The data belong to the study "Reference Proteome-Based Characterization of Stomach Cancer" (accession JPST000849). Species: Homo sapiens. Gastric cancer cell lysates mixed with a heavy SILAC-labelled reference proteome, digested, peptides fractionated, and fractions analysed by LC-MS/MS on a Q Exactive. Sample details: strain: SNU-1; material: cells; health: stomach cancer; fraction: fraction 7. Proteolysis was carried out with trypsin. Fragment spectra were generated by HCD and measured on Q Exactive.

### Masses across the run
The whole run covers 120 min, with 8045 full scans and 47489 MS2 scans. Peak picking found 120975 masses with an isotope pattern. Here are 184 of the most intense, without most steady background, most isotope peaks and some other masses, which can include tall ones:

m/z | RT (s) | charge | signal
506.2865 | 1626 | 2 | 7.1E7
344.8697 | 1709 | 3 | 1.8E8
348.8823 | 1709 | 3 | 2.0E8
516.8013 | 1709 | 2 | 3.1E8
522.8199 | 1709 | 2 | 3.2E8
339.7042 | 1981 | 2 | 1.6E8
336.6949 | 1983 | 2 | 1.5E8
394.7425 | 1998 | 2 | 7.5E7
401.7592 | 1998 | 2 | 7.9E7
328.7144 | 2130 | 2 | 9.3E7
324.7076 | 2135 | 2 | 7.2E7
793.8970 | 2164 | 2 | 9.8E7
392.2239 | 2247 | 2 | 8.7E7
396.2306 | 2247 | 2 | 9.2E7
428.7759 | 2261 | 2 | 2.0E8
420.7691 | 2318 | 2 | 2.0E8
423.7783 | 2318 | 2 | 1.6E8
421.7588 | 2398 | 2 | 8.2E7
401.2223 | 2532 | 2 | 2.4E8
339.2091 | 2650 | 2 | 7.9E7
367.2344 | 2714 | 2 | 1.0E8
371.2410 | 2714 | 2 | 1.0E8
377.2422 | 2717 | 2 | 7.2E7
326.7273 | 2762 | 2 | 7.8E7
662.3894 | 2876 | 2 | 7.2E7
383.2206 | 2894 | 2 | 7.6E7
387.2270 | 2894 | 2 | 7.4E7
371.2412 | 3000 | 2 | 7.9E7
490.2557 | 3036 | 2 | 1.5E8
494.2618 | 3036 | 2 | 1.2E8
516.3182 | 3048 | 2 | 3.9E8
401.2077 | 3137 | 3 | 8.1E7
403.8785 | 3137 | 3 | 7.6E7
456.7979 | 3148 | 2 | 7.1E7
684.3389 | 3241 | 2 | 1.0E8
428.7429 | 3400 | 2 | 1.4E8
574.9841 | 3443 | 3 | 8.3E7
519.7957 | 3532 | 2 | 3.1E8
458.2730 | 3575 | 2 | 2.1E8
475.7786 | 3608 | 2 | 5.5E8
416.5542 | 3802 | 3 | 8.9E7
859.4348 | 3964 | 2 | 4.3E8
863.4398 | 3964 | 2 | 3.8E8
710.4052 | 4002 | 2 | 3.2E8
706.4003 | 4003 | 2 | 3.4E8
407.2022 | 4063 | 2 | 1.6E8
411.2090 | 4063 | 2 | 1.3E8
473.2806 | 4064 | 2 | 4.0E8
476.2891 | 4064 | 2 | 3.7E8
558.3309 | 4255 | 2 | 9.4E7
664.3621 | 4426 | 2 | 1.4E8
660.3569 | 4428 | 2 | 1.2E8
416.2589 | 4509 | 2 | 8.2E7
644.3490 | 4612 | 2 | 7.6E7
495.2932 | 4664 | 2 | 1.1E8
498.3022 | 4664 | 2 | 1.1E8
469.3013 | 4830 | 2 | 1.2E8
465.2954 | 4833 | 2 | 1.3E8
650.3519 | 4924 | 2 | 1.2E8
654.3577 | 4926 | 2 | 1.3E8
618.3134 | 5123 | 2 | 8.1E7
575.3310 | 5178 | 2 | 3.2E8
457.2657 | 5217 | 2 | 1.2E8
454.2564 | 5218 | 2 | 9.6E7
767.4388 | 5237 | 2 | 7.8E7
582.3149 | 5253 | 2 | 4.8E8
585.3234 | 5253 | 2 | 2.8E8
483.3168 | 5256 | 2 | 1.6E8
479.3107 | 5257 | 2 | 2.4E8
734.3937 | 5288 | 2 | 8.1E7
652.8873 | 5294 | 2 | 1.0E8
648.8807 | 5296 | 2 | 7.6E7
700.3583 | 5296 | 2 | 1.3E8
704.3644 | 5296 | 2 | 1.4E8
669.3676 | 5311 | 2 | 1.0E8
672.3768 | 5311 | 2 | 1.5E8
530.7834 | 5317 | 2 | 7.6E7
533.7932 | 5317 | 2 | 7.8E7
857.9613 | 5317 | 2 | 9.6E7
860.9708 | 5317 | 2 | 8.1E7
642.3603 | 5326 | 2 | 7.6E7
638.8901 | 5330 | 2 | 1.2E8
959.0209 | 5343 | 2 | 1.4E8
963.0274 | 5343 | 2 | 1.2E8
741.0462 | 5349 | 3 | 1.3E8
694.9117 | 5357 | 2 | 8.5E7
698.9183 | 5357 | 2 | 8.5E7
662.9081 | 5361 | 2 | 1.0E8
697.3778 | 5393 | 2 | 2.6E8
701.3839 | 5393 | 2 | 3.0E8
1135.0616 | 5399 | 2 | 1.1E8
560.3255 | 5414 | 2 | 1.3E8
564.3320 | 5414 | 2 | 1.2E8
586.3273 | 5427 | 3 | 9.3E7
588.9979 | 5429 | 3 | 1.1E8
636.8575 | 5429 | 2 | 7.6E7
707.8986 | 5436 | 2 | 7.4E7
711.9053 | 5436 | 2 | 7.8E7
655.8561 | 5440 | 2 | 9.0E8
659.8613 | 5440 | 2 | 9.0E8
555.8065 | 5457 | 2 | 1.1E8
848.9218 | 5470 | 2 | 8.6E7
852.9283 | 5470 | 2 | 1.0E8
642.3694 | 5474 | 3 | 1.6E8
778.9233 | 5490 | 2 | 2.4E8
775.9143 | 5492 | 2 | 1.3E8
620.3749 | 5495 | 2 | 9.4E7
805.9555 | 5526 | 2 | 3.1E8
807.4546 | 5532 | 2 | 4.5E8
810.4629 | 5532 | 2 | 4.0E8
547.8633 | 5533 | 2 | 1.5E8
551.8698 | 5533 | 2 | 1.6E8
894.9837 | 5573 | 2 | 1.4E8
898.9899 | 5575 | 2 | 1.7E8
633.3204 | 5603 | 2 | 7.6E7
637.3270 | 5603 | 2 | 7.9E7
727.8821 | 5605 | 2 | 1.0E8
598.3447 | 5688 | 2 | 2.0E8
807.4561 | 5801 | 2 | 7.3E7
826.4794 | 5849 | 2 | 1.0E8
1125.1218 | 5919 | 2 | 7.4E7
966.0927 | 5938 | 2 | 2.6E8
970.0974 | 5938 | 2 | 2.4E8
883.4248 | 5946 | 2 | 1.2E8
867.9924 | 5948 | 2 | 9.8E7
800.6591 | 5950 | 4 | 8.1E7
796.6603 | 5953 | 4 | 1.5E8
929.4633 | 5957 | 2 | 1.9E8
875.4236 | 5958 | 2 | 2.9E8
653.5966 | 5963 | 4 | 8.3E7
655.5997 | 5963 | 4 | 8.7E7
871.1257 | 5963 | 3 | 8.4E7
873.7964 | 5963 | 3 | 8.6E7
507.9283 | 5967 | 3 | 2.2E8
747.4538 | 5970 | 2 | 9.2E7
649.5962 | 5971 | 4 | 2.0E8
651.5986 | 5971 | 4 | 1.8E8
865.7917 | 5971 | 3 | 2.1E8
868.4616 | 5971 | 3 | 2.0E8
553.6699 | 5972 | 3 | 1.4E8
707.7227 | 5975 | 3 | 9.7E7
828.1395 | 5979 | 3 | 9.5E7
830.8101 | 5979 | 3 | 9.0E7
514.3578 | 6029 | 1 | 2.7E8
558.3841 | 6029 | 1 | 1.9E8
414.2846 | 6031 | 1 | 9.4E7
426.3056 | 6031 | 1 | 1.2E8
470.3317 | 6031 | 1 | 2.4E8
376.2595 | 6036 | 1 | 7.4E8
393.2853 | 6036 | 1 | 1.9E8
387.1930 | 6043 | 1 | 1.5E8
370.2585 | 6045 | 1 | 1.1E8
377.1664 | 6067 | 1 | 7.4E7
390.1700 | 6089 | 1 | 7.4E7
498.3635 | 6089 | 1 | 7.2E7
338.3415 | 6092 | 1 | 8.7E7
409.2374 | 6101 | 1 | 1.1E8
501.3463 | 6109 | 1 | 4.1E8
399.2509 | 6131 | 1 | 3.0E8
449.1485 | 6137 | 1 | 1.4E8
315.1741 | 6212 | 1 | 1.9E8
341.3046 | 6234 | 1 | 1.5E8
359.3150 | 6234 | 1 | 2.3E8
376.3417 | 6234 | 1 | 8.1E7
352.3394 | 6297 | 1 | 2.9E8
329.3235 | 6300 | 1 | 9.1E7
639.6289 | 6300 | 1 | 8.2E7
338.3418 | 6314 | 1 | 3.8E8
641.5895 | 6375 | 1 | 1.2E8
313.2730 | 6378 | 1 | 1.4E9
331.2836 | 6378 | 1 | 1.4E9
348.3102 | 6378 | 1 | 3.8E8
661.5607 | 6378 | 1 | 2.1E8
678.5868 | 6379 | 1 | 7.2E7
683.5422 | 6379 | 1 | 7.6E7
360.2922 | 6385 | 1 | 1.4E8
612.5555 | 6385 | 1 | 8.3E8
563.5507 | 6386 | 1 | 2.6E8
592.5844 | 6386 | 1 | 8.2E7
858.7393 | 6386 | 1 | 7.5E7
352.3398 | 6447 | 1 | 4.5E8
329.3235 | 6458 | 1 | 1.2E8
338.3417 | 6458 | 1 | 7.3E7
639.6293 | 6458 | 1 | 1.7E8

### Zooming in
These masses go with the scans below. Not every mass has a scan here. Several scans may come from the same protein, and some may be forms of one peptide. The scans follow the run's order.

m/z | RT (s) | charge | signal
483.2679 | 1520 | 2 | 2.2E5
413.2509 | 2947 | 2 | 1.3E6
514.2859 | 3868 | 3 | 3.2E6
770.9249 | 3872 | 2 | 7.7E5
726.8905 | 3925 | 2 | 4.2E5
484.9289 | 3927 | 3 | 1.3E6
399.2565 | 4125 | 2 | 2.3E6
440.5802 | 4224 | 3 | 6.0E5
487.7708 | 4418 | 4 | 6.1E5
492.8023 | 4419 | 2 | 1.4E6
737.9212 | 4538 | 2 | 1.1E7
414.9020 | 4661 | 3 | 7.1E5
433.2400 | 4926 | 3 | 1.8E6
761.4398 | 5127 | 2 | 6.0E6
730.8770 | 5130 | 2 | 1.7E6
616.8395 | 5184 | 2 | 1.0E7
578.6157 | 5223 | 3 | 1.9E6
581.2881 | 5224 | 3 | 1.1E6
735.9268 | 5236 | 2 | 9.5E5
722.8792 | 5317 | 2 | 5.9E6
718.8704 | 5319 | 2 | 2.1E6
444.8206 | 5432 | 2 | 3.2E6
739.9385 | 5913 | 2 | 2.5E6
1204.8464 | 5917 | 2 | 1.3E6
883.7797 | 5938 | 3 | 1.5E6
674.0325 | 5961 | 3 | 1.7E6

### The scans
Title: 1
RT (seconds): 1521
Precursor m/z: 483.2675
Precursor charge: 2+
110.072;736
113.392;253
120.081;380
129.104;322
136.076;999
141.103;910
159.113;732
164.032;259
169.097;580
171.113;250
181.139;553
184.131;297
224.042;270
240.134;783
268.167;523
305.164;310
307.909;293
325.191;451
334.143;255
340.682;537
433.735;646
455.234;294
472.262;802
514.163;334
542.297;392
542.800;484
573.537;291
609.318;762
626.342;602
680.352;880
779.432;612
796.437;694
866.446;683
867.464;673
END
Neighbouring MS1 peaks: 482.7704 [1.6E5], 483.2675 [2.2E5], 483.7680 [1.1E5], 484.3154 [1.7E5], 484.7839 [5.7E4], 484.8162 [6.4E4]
Peak annotations: y1 (181.139), y2 (268.167), y3 (325.191), y4 (472.262), y5 (609.318), y5 2+ (305.164), y6 (680.352), y6 2+ (340.682), y7 (779.432), y8 (866.446), y8 2+ (433.735), y4-NH3 (455.234), b2-H2O (169.097), a2 (159.113), internal-VA (171.113), imm(H) (110.072), imm(F) (120.081)
Leading candidate: VSVAHFGSR[Label:13C(6)], confident, 99%
From: LLGL scribble cell polarity complex component 2 (LLGL2, Q6P1M3)

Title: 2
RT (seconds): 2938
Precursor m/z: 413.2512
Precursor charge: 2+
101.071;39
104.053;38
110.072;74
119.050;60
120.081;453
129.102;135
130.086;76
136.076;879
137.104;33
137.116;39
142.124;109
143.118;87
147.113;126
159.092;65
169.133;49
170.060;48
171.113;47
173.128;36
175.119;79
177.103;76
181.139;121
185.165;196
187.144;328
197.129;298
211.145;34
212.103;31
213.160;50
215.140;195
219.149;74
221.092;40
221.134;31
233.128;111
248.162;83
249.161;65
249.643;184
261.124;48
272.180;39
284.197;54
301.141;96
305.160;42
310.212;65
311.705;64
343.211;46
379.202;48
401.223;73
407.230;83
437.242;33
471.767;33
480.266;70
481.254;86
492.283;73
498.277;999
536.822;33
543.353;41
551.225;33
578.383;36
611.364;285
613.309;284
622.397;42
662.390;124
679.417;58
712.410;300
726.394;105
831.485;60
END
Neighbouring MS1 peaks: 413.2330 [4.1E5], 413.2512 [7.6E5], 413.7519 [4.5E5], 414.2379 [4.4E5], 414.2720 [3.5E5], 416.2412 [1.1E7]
Peak annotations: y1 (181.139), y3 (401.223), y4 (498.277), y4 2+ (249.643), y5 (611.364), y6 (712.410), b2 (215.140), y2-NH3 (221.134), y4-H2O (480.266), y4-NH3 (481.254), b2-H2O (197.129), b3-H2O (310.212), a2 (187.144), internal-IP (211.145), internal-YG (221.092), internal-PY-CO (233.128), internal-PY (261.124), imm(Y) (136.076)
Leading candidate: ITIPYGR[Label:13C(6)], confident, 99%
From: Nuclear RNA export factor 1 (NXF1, Q9UBU9)

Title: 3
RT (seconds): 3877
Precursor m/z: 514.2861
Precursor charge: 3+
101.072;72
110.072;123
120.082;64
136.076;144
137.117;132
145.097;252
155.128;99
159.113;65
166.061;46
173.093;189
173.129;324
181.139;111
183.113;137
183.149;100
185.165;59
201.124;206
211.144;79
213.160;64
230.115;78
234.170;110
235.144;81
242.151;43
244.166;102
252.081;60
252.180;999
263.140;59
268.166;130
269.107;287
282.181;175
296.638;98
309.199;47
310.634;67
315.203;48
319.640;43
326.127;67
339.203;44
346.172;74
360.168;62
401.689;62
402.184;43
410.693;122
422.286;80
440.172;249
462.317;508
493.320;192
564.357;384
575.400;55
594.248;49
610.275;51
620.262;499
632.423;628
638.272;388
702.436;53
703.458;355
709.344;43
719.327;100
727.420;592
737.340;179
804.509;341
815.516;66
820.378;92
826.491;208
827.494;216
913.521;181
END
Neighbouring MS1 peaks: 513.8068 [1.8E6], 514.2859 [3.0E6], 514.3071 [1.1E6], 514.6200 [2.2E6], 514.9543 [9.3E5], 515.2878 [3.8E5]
Peak annotations: y1 (155.128), y2 (252.180), y4 (462.317), y5 (575.400), y6 (632.423), y7 (703.458), y8 (804.509), b2 (269.107), b3 (326.127), b5 (440.172), b7 (638.272), b7 2+ (319.640), b8 (737.340), y1-H2O (137.117), y2-H2O (234.170), b7-H2O (620.262), b7-H2O 2+ (310.634), b8-H2O (719.327), b8-H2O 2+ (360.168), b9-H2O (820.378), b9-H2O 2+ (410.693), a7 (610.275), a8 (709.344), internal-TA-CO (145.097), internal-TA (173.093), internal-TV-CO (173.129), internal-TV-H2O (183.113), internal-LP-CO (183.149), internal-TV (201.124), internal-LP (211.144), internal-TAG (230.115), internal-AGL (242.151), internal-GLP (268.166), internal-AGLP (339.203), imm(H) (110.072)
Leading candidate: MHGGGPTVTAGLPLPK[Label:13C(6)15N(2)], confident, 99%
From: C-1-tetrahydrofolate synthase, cytoplasmic (MTHFD1, P11586)

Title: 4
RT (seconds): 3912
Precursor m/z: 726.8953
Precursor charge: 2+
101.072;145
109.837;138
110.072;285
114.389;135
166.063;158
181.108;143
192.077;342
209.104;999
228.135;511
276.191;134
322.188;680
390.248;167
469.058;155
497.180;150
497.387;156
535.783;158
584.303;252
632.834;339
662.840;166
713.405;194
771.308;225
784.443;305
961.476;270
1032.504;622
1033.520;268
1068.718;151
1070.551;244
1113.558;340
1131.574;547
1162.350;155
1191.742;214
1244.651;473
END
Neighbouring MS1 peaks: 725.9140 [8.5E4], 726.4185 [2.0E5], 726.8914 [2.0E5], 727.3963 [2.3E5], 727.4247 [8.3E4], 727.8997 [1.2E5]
Peak annotations: y7 (961.476), y8 (1032.504), y9 (1131.574), y10 (1244.651), b2 (209.104), b3 (322.188), y9-H2O (1113.558), a2 (181.108), imm(H) (110.072)
Leading candidate: AHLVAVFNEYQR[Label:13C(6)], tentative, 45%; alternatively other, tentative, 55%
From: Annexin A11 (ANXA11, P50995), if the peptide is right

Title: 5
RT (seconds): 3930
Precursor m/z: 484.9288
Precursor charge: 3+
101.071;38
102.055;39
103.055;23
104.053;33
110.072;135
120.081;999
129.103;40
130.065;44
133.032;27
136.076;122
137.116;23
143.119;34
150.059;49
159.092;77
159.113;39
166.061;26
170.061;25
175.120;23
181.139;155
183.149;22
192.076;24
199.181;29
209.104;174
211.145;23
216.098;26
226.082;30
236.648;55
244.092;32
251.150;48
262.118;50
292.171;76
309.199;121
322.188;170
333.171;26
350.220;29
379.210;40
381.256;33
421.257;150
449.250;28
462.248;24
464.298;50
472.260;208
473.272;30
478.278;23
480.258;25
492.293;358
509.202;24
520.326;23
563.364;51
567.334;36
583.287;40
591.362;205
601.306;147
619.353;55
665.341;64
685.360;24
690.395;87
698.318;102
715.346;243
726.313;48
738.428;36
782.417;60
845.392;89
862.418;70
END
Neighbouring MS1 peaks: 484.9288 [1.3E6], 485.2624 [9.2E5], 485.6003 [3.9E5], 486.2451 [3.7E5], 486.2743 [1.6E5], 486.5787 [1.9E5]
Peak annotations: y1 (181.139), y2 (309.199), y3 (472.260), y4 (601.306), y5 (715.346), y6 (862.418), b2 (209.104), b3 (322.188), b4 (421.257), b5 (492.293), b6 (591.362), b7 (738.428), y2-NH3 (292.171), y5-NH3 (698.318), y6-NH3 (845.392), a5 (464.298), a6 (563.364), internal-NE-CO (216.098), internal-NE-H2O (226.082), internal-NE (244.092), internal-HL (251.150), internal-FN (262.118), internal-HLV (350.220), imm(Q) (101.071), imm(E) (102.055), imm(H) (110.072), imm(F) (120.081), imm(Y) (136.076)
Leading candidate: AHLVAVFNEYQR[Label:13C(6)], confident, 99%
From: Annexin A11 (ANXA11, P50995)

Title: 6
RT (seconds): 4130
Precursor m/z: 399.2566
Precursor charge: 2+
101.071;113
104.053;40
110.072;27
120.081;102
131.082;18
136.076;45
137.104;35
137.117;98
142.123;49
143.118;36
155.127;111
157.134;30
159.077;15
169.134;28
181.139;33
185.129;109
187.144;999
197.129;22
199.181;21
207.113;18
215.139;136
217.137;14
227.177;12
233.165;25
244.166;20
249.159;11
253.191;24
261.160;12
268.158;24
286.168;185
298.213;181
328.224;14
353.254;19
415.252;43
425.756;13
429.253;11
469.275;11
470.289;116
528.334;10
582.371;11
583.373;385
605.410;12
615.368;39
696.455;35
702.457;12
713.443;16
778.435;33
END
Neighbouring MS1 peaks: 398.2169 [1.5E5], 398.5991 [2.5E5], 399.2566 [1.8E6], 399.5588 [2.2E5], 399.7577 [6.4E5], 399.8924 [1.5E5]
Peak annotations: y1 (155.127), y2 (286.168), y4 (470.289), y5 (583.373), y6 (696.455), b2 (215.139), b3 (328.224), y1-H2O (137.117), y2-H2O (268.158), b2-H2O (197.129), a2 (187.144), internal-LA-CO (157.134), internal-LA (185.129), internal-IL-CO (199.181), internal-IL (227.177), internal-ILA (298.213), internal-LALM (429.253), imm(M) (104.053)
Leading candidate: TILALMK[Label:13C(6)15N(2)], confident, 99%
From: Annexin A11 (ANXA11, P50995)

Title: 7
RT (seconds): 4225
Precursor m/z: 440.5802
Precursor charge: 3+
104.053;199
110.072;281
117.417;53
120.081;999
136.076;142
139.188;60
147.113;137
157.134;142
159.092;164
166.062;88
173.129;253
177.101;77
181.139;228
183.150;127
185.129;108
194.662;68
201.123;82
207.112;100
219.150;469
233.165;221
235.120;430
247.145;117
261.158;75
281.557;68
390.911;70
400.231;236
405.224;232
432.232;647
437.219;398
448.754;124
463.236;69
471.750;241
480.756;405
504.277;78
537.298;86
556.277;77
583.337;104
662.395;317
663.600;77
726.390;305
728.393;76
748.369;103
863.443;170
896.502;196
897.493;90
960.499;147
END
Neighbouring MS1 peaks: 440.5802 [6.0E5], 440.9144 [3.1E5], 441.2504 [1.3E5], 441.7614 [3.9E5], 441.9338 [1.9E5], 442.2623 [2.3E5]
Peak annotations: y1 (181.139), y4 (556.277), y6 (726.390), y7 (863.443), y7 2+ (432.232), y8 (960.499), y8 2+ (480.756), y9 2+ (537.298), b2 (247.145), y6-CH4SO (662.395), y7-CH4SO 2+ (400.231), y8-CH4SO (896.502), y8-CH4SO 2+ (448.754), y8-H2O 2+ (471.750), a2 (219.150), internal-FI-CO (233.165), internal-PH (235.120), internal-FI (261.158), internal-IPHG (405.224), imm(M) (104.053), imm(H) (110.072), imm(F) (120.081)
Leading candidate: VFIPHGLIM[Oxidation]DR[Label:13C(6)], confident, 99%
From: Hypoxanthine-guanine phosphoribosyltransferase (HPRT1, P00492)

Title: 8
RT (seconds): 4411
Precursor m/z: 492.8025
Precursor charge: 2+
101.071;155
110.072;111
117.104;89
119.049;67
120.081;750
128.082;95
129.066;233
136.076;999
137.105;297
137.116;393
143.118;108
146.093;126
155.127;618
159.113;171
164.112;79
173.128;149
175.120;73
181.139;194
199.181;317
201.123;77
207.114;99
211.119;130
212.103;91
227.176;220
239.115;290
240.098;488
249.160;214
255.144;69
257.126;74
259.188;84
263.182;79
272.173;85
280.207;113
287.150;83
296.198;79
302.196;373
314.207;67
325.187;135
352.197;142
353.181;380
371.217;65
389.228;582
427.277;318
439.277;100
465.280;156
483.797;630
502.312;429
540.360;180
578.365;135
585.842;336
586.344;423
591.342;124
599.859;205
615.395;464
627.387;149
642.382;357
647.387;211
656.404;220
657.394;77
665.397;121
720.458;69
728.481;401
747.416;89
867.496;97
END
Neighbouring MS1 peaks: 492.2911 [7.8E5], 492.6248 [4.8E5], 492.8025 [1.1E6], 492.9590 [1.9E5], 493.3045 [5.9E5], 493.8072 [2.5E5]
Peak annotations: y1 (155.127), y2 (302.196), y3 (389.228), y4 (502.312), y5 (615.395), y6 (728.481), b2 (257.126), y1-H2O (137.116), y3-H2O (371.217), b2-H2O (239.115), b2-NH3 (240.098), b3-H2O (352.197), b3-NH3 (353.181), b4-H2O (465.280), b5-H2O (578.365), b6-H2O (665.397), a1 (101.071), p-H2O 2+ (483.797), internal-LS-CO (173.128), internal-IL-CO (199.181), internal-LS (201.123), internal-IL (227.176), internal-LLS-H2O (296.198), internal-LLS (314.207), imm(F) (120.081)
Leading candidate: QQILLSFK[Label:13C(6)15N(2)], confident, 99%
From: Annexin A11 (ANXA11, P50995)

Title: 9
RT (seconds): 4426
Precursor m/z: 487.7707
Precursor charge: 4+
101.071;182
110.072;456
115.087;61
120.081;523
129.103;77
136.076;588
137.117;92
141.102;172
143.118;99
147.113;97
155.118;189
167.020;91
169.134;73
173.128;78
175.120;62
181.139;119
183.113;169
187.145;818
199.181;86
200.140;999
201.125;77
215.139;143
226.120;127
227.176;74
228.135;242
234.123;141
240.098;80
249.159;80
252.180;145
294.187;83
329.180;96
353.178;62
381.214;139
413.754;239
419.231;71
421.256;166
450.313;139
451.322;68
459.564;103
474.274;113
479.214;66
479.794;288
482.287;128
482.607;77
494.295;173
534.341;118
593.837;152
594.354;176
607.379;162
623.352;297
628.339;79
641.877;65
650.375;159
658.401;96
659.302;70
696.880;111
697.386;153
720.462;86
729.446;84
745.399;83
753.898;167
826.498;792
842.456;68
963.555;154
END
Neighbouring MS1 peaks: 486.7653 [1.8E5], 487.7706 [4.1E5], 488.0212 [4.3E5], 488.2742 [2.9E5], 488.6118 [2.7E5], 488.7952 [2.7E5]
Peak annotations: y1 (181.139), y4 (450.313), y5 2+ (294.187), y6 (658.401), y7 (729.446), y8 (826.498), y8 2+ (413.754), y9 (963.555), y9 2+ (482.287), y12 2+ (623.352), y13 2+ (696.880), y14 2+ (753.898), b2 (228.135), b3 (329.180), y14-NH3 2+ (745.399), a2 (200.140), internal-IT-CO (187.145), internal-IT (215.139), internal-PQ (226.120), imm(Q) (101.071), imm(H) (110.072), imm(F) (120.081), y13 2+ M+1 (697.386)
Leading candidate: NITLNFGPQHPAAHGVLR[Label:13C(6)], confident, 99%
From: NADH dehydrogenase [ubiquinone] iron-sulfur protein 2, mitochondrial (NDUFS2, O75306)

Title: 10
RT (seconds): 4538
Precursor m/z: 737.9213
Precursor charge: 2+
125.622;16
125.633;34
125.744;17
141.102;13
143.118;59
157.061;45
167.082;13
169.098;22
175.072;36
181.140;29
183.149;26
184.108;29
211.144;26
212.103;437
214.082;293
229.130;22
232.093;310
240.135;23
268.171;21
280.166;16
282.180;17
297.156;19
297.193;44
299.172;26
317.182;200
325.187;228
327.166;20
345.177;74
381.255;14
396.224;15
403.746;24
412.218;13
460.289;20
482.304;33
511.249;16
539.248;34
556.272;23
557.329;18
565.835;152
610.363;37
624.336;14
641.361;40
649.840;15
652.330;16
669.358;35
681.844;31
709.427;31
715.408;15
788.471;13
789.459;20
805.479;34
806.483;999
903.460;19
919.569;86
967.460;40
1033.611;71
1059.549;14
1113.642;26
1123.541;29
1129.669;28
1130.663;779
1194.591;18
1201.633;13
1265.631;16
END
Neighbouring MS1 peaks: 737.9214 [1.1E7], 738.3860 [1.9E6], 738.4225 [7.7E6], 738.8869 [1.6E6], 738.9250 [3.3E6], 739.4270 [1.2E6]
Peak annotations: y1 (181.140), y2 (268.171), y3 (381.255), y4 (482.304), y5 (610.363), y6 (709.427), y7 (806.483), y7 2+ (403.746), y8 (919.569), y8 2+ (460.289), y9 (1033.611), y10 (1130.663), y10 2+ (565.835), b2 (175.072), b3 (232.093), b4 (345.177), b6 (556.272), b7 (669.358), y7-H2O (788.471), y7-NH3 (789.459), y10-NH3 (1113.642), b2-H2O (157.061), b3-H2O (214.082), b4-H2O (327.166), b6-NH3 (539.248), b7-NH3 (652.330), a4 (317.182), a7 (641.361), internal-LP-CO (183.149), internal-PN-CO (184.108), internal-LP (211.144), internal-PN (212.103), internal-LPN (325.187)
Leading candidate: SSGLPNIPVQTISR[Label:13C(6)], confident, 99%
From: Transferrin receptor protein 1 (TFRC, P02786)

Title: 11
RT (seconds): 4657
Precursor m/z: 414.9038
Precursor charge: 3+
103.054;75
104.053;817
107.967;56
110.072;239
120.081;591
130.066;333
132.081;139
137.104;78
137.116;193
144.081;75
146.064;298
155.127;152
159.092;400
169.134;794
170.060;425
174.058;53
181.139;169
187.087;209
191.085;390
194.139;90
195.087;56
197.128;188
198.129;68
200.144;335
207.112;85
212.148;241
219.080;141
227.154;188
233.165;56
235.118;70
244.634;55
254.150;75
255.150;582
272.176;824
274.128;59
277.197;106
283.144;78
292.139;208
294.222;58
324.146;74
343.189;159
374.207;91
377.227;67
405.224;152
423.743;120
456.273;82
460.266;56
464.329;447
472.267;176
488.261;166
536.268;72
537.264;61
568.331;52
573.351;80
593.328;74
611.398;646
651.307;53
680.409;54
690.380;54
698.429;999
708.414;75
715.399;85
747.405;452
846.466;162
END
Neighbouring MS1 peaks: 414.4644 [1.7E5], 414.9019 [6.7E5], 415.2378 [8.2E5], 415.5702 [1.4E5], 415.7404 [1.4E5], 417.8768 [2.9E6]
Peak annotations: y1 (155.127), y2 (212.148), y3 (343.189), y4 (456.273), y5 (593.328), y6 (690.380), y7 (747.405), y7 2+ (374.207), y8 (846.466), y8 2+ (423.743), y9 2+ (472.267), y1-H2O (137.116), y2-H2O (194.139), a2 (272.176), internal-PVG (254.150), internal-GPH (292.139), internal-GPHI (405.224), internal-PVGPH (488.261), internal-PHIMG (536.268), imm(M) (104.053), imm(H) (110.072), imm(W) (159.092)
Leading candidate: WLPVGPHIMGK[Label:13C(6)15N(2)], confident, 99%
From: Thiol S-methyltransferase TMT1B (TMT1B, Q6UX53)

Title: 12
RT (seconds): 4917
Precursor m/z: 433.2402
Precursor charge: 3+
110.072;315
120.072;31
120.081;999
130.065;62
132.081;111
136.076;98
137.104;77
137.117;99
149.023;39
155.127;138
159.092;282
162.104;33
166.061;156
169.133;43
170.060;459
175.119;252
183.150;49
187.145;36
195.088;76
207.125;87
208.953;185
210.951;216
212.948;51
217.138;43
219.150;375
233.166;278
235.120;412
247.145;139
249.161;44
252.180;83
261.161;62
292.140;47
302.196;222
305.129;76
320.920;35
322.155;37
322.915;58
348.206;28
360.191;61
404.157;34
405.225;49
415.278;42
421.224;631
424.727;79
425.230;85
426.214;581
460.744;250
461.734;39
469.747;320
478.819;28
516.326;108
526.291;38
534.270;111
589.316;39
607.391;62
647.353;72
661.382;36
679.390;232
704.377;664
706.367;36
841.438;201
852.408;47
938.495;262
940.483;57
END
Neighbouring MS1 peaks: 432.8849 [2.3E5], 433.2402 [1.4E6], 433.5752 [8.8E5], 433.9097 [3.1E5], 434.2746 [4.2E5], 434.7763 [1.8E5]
Relative to scan 7, the neutral mass is about 22.02 Da lighter. Recurring here: scan 7's b2. Moved by the same mass, divided by the ion's charge: that scan's y4 to 534.270, y6 to 704.377, y7 to 841.438, y7 2+ to 421.224, y8 to 938.495.
Peak annotations: y1 (175.119), y4 (534.270), y5 (647.353), y6 (704.377), y7 (841.438), y7 2+ (421.224), y8 (938.495), y8 2+ (469.747), y9 2+ (526.291), b2 (247.145), y3-NH3 (404.157), y8-H2O 2+ (460.744), a2 (219.150), internal-HG (195.088), internal-PH-CO (207.125), internal-FI-CO (233.166), internal-PH (235.120), internal-FI (261.161), internal-PHG (292.140), internal-IPH (348.206), internal-IPHG (405.225), imm(H) (110.072), imm(F) (120.081)
Leading candidate: VFIPHGLIMDR, confident, 99%
From: Hypoxanthine-guanine phosphoribosyltransferase (HPRT1, P00492)

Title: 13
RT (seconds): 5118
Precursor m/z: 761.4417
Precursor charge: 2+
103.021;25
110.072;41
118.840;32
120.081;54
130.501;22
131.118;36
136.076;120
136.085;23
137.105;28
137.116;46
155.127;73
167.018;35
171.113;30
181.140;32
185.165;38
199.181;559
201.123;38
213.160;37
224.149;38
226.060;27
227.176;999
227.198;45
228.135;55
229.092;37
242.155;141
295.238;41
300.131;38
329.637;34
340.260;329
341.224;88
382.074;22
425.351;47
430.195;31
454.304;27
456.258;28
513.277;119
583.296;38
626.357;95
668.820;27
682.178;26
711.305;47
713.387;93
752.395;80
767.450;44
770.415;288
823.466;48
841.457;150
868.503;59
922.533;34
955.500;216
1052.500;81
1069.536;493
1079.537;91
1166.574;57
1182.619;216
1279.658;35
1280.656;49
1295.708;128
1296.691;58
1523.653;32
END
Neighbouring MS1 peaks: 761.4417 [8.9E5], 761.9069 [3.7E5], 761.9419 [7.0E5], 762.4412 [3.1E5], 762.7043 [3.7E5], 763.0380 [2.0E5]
Peak annotations: y1 (155.127), y2 (242.155), y3 (341.224), y4 (456.258), y5 (513.277), y6 (626.357), y7 (713.387), y8 (770.415), y9 (841.457), y10 (955.500), y11 (1069.536), y12 (1182.619), y13 (1295.708), b2 (227.176), b3 (340.260), y1-H2O (137.116), y2-H2O (224.149), y8-H2O (752.395), y11-NH3 (1052.500), y12-NH3 2+ (583.296), a2 (199.181), internal-LG (171.113), internal-SL (201.123), internal-IN (228.135), internal-NN (229.092), internal-NNA (300.131), internal-LLIN (454.304)
Leading candidate: LLLINNAGSLGDVSK[Label:13C(6)15N(2)], confident, 99%
From: Sepiapterin reductase (SPR, P35270)

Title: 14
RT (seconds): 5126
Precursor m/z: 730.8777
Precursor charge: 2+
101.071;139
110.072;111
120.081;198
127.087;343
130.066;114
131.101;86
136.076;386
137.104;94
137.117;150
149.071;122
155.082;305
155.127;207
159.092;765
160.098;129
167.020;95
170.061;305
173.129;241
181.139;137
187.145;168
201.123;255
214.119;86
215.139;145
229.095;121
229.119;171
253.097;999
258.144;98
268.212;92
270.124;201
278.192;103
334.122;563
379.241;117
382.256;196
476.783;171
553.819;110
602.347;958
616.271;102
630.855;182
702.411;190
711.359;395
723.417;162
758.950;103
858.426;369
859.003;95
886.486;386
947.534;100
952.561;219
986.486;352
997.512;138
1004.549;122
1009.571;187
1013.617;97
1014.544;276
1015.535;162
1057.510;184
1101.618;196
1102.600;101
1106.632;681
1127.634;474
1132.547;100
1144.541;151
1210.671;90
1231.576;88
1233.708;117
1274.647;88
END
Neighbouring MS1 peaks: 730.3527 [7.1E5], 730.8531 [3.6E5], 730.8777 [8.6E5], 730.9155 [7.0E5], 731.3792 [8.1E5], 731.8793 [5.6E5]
Peak annotations: y1 (155.127), y2 (268.212), y3 (382.256), y6 (723.417), y7 (886.486), y8 (1014.544), y9 (1127.634), y10 (1274.647), b2 (334.122), y1-H2O (137.117), y8-NH3 (997.512), y10-CH4SO (1210.671), b2-CH4SO (270.124), imm(Q) (101.071), imm(Y) (136.076), imm(W) (159.092)
Leading candidate: WM[Oxidation]IQYNNLNLK[Label:13C(6)15N(2)], confident, 99%
From: C-1-tetrahydrofolate synthase, cytoplasmic (MTHFD1, P11586)

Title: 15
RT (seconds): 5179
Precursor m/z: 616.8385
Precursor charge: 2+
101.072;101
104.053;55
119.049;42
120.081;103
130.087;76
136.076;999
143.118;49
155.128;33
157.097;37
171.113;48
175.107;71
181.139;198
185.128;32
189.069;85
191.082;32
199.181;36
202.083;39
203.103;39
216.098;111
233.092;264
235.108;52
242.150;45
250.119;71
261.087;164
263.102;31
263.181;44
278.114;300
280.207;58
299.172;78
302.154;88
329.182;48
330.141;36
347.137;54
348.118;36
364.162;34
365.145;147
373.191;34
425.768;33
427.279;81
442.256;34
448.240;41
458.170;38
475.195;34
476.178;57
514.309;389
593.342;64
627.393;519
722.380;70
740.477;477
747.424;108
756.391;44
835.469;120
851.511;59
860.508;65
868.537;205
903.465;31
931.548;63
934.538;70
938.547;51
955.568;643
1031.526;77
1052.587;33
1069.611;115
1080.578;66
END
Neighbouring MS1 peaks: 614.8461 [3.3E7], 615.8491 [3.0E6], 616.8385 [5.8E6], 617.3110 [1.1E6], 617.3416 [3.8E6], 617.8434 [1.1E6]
Peak annotations: y1 (181.139), y2 (280.207), y3 (427.279), y4 (514.309), y5 (627.393), y6 (740.477), y7 (868.537), y8 (955.568), y9 (1069.611), b2 (278.114), b3 (365.145), y2-NH3 (263.181), y7-NH3 (851.511), y7-H2O 2+ (425.768), y8-NH3 (938.547), y9-NH3 (1052.587), b2-NH3 (261.087), b3-H2O (347.137), b3-NH3 (348.118), b4-H2O (475.195), b4-NH3 (476.178), a2 (250.119), internal-NS (202.083), internal-SQ (216.098), internal-SF (235.108), internal-QL (242.150), internal-SQL (329.182), internal-NSQ (330.141), imm(Q) (101.072), imm(F) (120.081), imm(Y) (136.076)
Leading candidate: YNSQLLSFVR[Label:13C(6)], confident, 99%
From: Transferrin receptor protein 1 (TFRC, P02786)

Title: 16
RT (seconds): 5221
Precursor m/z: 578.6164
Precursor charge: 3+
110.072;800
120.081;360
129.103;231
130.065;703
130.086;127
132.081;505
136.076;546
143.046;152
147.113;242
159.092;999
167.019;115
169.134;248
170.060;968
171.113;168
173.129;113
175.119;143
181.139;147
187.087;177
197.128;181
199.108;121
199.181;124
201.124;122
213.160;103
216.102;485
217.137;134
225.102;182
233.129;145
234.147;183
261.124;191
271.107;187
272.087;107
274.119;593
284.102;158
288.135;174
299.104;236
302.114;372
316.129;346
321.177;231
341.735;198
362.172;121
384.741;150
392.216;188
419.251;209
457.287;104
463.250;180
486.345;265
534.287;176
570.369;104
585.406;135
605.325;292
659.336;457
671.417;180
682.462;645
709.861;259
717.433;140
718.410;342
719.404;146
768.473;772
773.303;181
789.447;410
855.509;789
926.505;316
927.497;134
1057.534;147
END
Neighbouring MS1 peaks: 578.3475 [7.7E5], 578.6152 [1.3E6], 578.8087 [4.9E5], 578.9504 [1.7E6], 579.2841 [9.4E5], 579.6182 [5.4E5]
Peak annotations: y1 (147.113), y2 (234.147), y3 (321.177), y4 (392.216), y5 (463.250), y6 (534.287), y7 (605.325), y8 (718.410), y9 (789.447), y10 (926.505), y13 2+ (659.336), y14 2+ (709.861), b2 (316.129), y1-H2O (129.103), y1-NH3 (130.086), a2 (288.135), internal-TPY (362.172), imm(H) (110.072), imm(Y) (136.076), imm(W) (159.092)
Leading candidate: WETPYMHALAAAASSK, confident, 99%
From: Guanidinoacetate N-methyltransferase (GAMT, Q14353)

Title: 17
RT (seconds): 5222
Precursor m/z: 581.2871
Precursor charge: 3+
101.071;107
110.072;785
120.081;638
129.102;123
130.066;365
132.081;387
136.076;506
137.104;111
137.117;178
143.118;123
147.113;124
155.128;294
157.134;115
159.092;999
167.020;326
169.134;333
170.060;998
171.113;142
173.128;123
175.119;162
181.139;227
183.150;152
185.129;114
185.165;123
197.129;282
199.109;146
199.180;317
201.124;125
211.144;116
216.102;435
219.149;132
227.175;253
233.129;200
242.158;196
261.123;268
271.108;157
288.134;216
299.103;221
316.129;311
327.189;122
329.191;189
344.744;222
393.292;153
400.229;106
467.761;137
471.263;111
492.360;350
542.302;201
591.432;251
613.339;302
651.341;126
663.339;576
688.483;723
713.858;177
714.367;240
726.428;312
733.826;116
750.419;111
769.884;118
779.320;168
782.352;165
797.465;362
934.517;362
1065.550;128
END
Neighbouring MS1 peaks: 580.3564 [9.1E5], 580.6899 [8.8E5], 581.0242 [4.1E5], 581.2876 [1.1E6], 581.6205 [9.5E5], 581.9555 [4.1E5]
Compared with scan 16, the neutral mass is about 8.01 Da heavier. Shared peaks include that scan's b2. Moved by the same mass: that scan's y1 to 155.128, y2 to 242.158, y3 to 329.191, y4 to 400.229, y5 to 471.263.
Peak annotations: y1 (155.128), y2 (242.158), y3 (329.191), y4 (400.229), y5 (471.263), y6 (542.302), y7 (613.339), y8 (726.428), y9 (797.465), y10 (934.517), y10 2+ (467.761), y11 (1065.550), y13 2+ (663.339), y14 2+ (713.858), b2 (316.129), y1-H2O (137.117), y15-NH3 2+ (769.884), a2 (288.134), imm(H) (110.072), imm(Y) (136.076), imm(W) (159.092)
Leading candidate: WETPYMHALAAAASSK[Label:13C(6)15N(2)], confident, 99%
From: Guanidinoacetate N-methyltransferase (GAMT, Q14353)

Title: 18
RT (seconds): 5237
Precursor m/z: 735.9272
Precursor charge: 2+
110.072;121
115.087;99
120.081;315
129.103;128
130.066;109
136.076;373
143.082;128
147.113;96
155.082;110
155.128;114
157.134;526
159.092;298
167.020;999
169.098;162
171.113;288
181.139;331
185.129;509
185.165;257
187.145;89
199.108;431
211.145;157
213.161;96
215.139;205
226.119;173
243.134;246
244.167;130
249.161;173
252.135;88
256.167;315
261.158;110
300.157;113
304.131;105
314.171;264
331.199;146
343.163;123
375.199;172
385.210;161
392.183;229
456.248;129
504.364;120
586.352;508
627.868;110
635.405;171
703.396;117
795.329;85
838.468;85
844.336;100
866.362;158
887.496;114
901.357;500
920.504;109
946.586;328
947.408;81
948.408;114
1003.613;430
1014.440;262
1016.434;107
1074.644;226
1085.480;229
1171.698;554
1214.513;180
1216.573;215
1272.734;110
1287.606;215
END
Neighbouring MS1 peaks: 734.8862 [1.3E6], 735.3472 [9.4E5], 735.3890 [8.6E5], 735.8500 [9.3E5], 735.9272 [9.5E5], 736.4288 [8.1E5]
Peak annotations: y1 (181.139), y4 (504.364), y5 (635.405), y8 (946.586), y9 (1003.613), y10 (1074.644), y11 (1171.698), y11 2+ (586.352), y12 (1272.734), b2 (199.108), b3 (300.157), y12-H2O 2+ (627.868), a2 (171.113), internal-PAG (226.119)
Leading candidate: TPTPAGPTIMPLIR[Label:13C(6)], confident, 99%
From: KH domain-containing RNA-binding protein QKI (QKI, Q96PU8)

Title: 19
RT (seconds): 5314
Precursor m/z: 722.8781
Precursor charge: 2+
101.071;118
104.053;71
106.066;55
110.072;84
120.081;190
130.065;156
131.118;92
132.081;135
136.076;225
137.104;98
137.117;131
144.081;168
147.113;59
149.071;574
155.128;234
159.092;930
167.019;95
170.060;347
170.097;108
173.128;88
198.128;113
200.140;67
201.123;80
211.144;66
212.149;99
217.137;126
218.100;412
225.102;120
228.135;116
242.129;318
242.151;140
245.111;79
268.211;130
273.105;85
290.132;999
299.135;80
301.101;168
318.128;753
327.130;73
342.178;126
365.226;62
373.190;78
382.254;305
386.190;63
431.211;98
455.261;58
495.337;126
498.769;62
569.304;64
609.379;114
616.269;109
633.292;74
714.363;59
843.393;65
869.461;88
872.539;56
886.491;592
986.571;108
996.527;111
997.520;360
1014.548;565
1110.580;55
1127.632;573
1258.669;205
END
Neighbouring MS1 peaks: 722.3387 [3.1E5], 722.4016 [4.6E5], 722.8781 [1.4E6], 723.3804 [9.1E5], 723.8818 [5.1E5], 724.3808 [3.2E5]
Against scan 14, the neutral mass is about 16.00 Da lighter. Shared peaks include that scan's y1, y2, y3, y7, y8 and y9. Moved by the same mass: scan 14's b2 to 318.128, y10 to 1258.669.
Peak annotations: y1 (155.128), y2 (268.211), y3 (382.254), y4 (495.337), y5 (609.379), y7 (886.491), y8 (1014.548), y9 (1127.632), y10 (1258.669), b2 (318.128), b3 (431.211), y1-H2O (137.117), y3-NH3 (365.226), y7-NH3 (869.461), y8-NH3 (997.520), a2 (290.132), p-NH3 2+ (714.363), internal-NL-CO (200.140), internal-NL (228.135), internal-IQ (242.151), internal-NNL (342.178), internal-MIQ (373.190), internal-NLNL (455.261), imm(Q) (101.071), imm(M) (104.053), imm(Y) (136.076), imm(W) (159.092)
Leading candidate: WMIQYNNLNLK[Label:13C(6)15N(2)], confident, 99%
From: C-1-tetrahydrofolate synthase, cytoplasmic (MTHFD1, P11586)

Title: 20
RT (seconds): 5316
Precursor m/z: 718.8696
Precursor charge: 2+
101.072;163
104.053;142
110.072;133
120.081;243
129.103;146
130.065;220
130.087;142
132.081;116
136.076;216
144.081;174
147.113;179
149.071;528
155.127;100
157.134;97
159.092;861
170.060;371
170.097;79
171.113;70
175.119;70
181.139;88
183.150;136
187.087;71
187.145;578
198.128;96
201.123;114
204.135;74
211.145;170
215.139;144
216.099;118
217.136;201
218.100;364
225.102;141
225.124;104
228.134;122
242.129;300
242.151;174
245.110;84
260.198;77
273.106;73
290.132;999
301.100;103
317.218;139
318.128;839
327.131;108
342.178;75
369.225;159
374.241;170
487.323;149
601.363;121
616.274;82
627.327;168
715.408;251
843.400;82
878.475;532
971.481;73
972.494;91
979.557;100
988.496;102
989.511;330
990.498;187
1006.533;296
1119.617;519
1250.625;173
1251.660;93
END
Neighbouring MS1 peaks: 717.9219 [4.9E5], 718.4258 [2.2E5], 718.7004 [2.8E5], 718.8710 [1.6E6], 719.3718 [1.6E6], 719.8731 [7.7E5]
Compared with scan 19, the neutral mass is about 8.02 Da lighter. Shared peaks include scan 19's b2. Moved by the same mass: that scan's y1 to 147.113, y2 to 260.198, y3 to 374.241, y4 to 487.323, y5 to 601.363.
Peak annotations: y1 (147.113), y2 (260.198), y3 (374.241), y4 (487.323), y5 (601.363), y6 (715.408), y7 (878.475), y8 (1006.533), y9 (1119.617), b2 (318.128), y1-H2O (129.103), y1-NH3 (130.087), y8-NH3 (989.511), a2 (290.132), internal-NL (228.134), internal-IQ (242.151), internal-NNL (342.178), imm(Q) (101.072), imm(M) (104.053), imm(Y) (136.076), imm(W) (159.092)
Leading candidate: WMIQYNNLNLK, confident, 99%
From: C-1-tetrahydrofolate synthase, cytoplasmic (MTHFD1, P11586)

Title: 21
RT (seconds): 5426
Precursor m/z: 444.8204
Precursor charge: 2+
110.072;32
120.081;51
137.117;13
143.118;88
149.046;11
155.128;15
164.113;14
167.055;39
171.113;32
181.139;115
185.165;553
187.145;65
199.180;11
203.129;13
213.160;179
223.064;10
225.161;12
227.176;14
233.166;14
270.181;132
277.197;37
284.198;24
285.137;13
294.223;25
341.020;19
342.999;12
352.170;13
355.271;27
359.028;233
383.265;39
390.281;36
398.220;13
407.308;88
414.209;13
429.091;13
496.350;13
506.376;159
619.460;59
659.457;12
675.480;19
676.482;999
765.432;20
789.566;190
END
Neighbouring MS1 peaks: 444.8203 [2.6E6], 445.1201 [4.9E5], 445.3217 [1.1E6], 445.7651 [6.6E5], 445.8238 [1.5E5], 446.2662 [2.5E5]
Peak annotations: y1 (181.139), y2 (294.223), y3 (407.308), y4 (506.376), y5 (619.460), y6 (676.482), y7 (789.566), b2 (213.160), b3 (270.181), b4 (383.265), y1-NH3 (164.113), y2-NH3 (277.197), y3-NH3 (390.281), y6-NH3 (659.457), a2 (185.165), a4 (355.271), internal-LG-CO (143.118), internal-LG (171.113), internal-LL-CO (199.180), internal-LL (227.176), internal-LGL (284.198)
Leading candidate: VLGLVLLR[Label:13C(6)], confident, 99%
From: Small nuclear ribonucleoprotein-associated proteins B and B' (SNRPB, P14678) (or a close relative)

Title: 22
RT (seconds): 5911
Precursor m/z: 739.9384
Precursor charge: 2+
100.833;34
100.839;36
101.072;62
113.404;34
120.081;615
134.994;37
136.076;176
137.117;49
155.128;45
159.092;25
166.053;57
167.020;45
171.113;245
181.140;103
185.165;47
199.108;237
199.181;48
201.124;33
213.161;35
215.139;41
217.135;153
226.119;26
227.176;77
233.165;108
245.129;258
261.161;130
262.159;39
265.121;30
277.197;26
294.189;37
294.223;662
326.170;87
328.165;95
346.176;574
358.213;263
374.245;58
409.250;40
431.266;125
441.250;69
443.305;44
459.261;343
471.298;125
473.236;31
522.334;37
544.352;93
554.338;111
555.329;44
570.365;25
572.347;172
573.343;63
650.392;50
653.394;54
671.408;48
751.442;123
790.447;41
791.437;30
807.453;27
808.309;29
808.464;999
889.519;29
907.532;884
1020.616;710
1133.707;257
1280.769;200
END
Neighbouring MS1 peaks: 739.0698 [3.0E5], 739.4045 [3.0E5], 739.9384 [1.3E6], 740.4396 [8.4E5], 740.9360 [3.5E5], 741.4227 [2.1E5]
Peak annotations: y1 (181.140), y2 (294.223), y3 (409.250), y4 (522.334), y5 (650.392), y6 (751.442), y7 (808.464), y8 (907.532), y9 (1020.616), y10 (1133.707), y11 (1280.769), b2 (199.108), b3 (346.176), b4 (459.261), b5 (572.347), b6 (671.408), y2-NH3 (277.197), y7-H2O (790.447), y7-NH3 (791.437), y8-H2O (889.519), b3-H2O (328.165), b4-H2O (441.250), b5-H2O (554.338), a2 (171.113), a4 (431.266), a5 (544.352), internal-LV-CO (185.165), internal-LL-CO (199.181), internal-LV (213.161), internal-PF-CO (217.135), internal-LL (227.176), internal-FL-CO (233.165), internal-PF (245.129), internal-FL (261.161), internal-PFL (358.213), internal-FLL (374.245), internal-PFLL (471.298), internal-PFLLV (570.365), imm(Q) (101.072), imm(F) (120.081)
Leading candidate: TPFLLVGTQIDLR[Label:13C(6)], confident, 99%
From: Cell division control protein 42 homolog (CDC42, P60953)

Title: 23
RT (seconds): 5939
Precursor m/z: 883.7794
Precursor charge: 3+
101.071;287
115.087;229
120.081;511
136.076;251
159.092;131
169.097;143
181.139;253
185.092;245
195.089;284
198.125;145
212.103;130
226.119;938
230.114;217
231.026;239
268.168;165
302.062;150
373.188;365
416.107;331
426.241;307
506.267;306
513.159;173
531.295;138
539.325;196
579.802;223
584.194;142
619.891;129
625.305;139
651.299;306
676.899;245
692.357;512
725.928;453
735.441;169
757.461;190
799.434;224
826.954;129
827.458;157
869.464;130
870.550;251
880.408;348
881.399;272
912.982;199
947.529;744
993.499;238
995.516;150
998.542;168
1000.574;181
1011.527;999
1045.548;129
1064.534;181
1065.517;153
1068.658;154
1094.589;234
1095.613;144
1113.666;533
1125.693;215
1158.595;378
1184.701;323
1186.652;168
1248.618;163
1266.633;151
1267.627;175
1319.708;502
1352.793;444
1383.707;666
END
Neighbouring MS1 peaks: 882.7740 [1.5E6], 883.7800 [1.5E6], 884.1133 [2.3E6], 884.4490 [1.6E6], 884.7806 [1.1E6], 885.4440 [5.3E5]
Peak annotations: y1 (181.139), y2 (268.168), y4 (426.241), y5 (539.325), y9 (1011.527), y9 2+ (506.267), y10 (1158.595), y10 2+ (579.802), y12 (1383.707), y12 2+ (692.357), b2 (195.089), b6 (651.299), b8 (880.408), b9 (993.499), b10 (1064.534), b12 (1266.633), y9-CH4SO (947.529), y12-CH4SO (1319.708), b12-H2O (1248.618), b12-NH3 2+ (625.305), internal-PQF (373.188), imm(Q) (101.071), imm(F) (120.081), imm(W) (159.092), b12 M+1 (1267.627)
Leading candidate: GHNGWVTQIATTPQFPDM[Oxidation]ILSASR[Label:13C(6)], confident, 99%
From: Small ribosomal subunit protein RACK1 (RACK1, P63244)

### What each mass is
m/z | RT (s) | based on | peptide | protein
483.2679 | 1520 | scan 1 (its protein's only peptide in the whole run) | VSVAHFGSR[Label:13C(6)] | LLGL2 (rests on one peptide)
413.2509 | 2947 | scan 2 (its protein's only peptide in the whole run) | ITIPYGR[Label:13C(6)] | NXF1 (rests on one peptide)
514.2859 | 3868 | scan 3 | MHGGGPTVTAGLPLPK[Label:13C(6)15N(2)] | MTHFD1
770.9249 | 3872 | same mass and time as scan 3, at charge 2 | MHGGGPTVTAGLPLPK[Label:13C(6)15N(2)] | MTHFD1
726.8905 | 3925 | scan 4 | AHLVAVFNEYQR[Label:13C(6)] (only a guess) | ANXA11, if the peptide is right
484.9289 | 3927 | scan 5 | AHLVAVFNEYQR[Label:13C(6)] | ANXA11
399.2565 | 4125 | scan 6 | TILALMK[Label:13C(6)15N(2)] | ANXA11
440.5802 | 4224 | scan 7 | VFIPHGLIM[Oxidation]DR[Label:13C(6)] | HPRT1
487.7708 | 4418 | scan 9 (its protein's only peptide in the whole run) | NITLNFGPQHPAAHGVLR[Label:13C(6)] | NDUFS2 (rests on one peptide)
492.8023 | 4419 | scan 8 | QQILLSFK[Label:13C(6)15N(2)] | ANXA11
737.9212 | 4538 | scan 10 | SSGLPNIPVQTISR[Label:13C(6)] | TFRC
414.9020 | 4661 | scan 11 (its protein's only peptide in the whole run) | WLPVGPHIMGK[Label:13C(6)15N(2)] | TMT1B (rests on one peptide)
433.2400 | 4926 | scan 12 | VFIPHGLIMDR | HPRT1
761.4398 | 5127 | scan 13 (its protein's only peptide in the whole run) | LLLINNAGSLGDVSK[Label:13C(6)15N(2)] | SPR (rests on one peptide)
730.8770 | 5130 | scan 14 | WM[Oxidation]IQYNNLNLK[Label:13C(6)15N(2)] | MTHFD1
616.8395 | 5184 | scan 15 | YNSQLLSFVR[Label:13C(6)] | TFRC
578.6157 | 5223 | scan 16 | WETPYMHALAAAASSK | GAMT
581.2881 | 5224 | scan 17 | WETPYMHALAAAASSK[Label:13C(6)15N(2)] | GAMT
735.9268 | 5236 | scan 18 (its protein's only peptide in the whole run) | TPTPAGPTIMPLIR[Label:13C(6)] | QKI (rests on one peptide)
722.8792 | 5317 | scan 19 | WMIQYNNLNLK[Label:13C(6)15N(2)] | MTHFD1
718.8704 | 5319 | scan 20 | WMIQYNNLNLK | MTHFD1
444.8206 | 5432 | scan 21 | VLGLVLLR[Label:13C(6)] | SNRPB (or a close relative)
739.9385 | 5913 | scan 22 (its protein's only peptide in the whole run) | TPFLLVGTQIDLR[Label:13C(6)] | CDC42 (rests on one peptide)
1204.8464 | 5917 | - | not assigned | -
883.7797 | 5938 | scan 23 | GHNGWVTQIATTPQFPDM[Oxidation]ILSASR[Label:13C(6)] | RACK1
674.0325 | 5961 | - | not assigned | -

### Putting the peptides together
- Scans 3, 14, 19 and 20: 2 peptides of C-1-tetrahydrofolate synthase, cytoplasmic (MTHFD1, P11586). These scans cover residues 303-313 and 706-721 of its 935 residues.
- Scans 5, 6 and 8: 3 peptides of Annexin A11 (ANXA11, P50995). These scans cover residues 236-243, 265-271 and 389-400 of its 505 residues. Scan 4 may belong here too.
- Scans 10 and 15: 2 peptides of Transferrin receptor protein 1 (TFRC, P02786). These scans cover residues 326-339 and 614-623 of its 760 residues.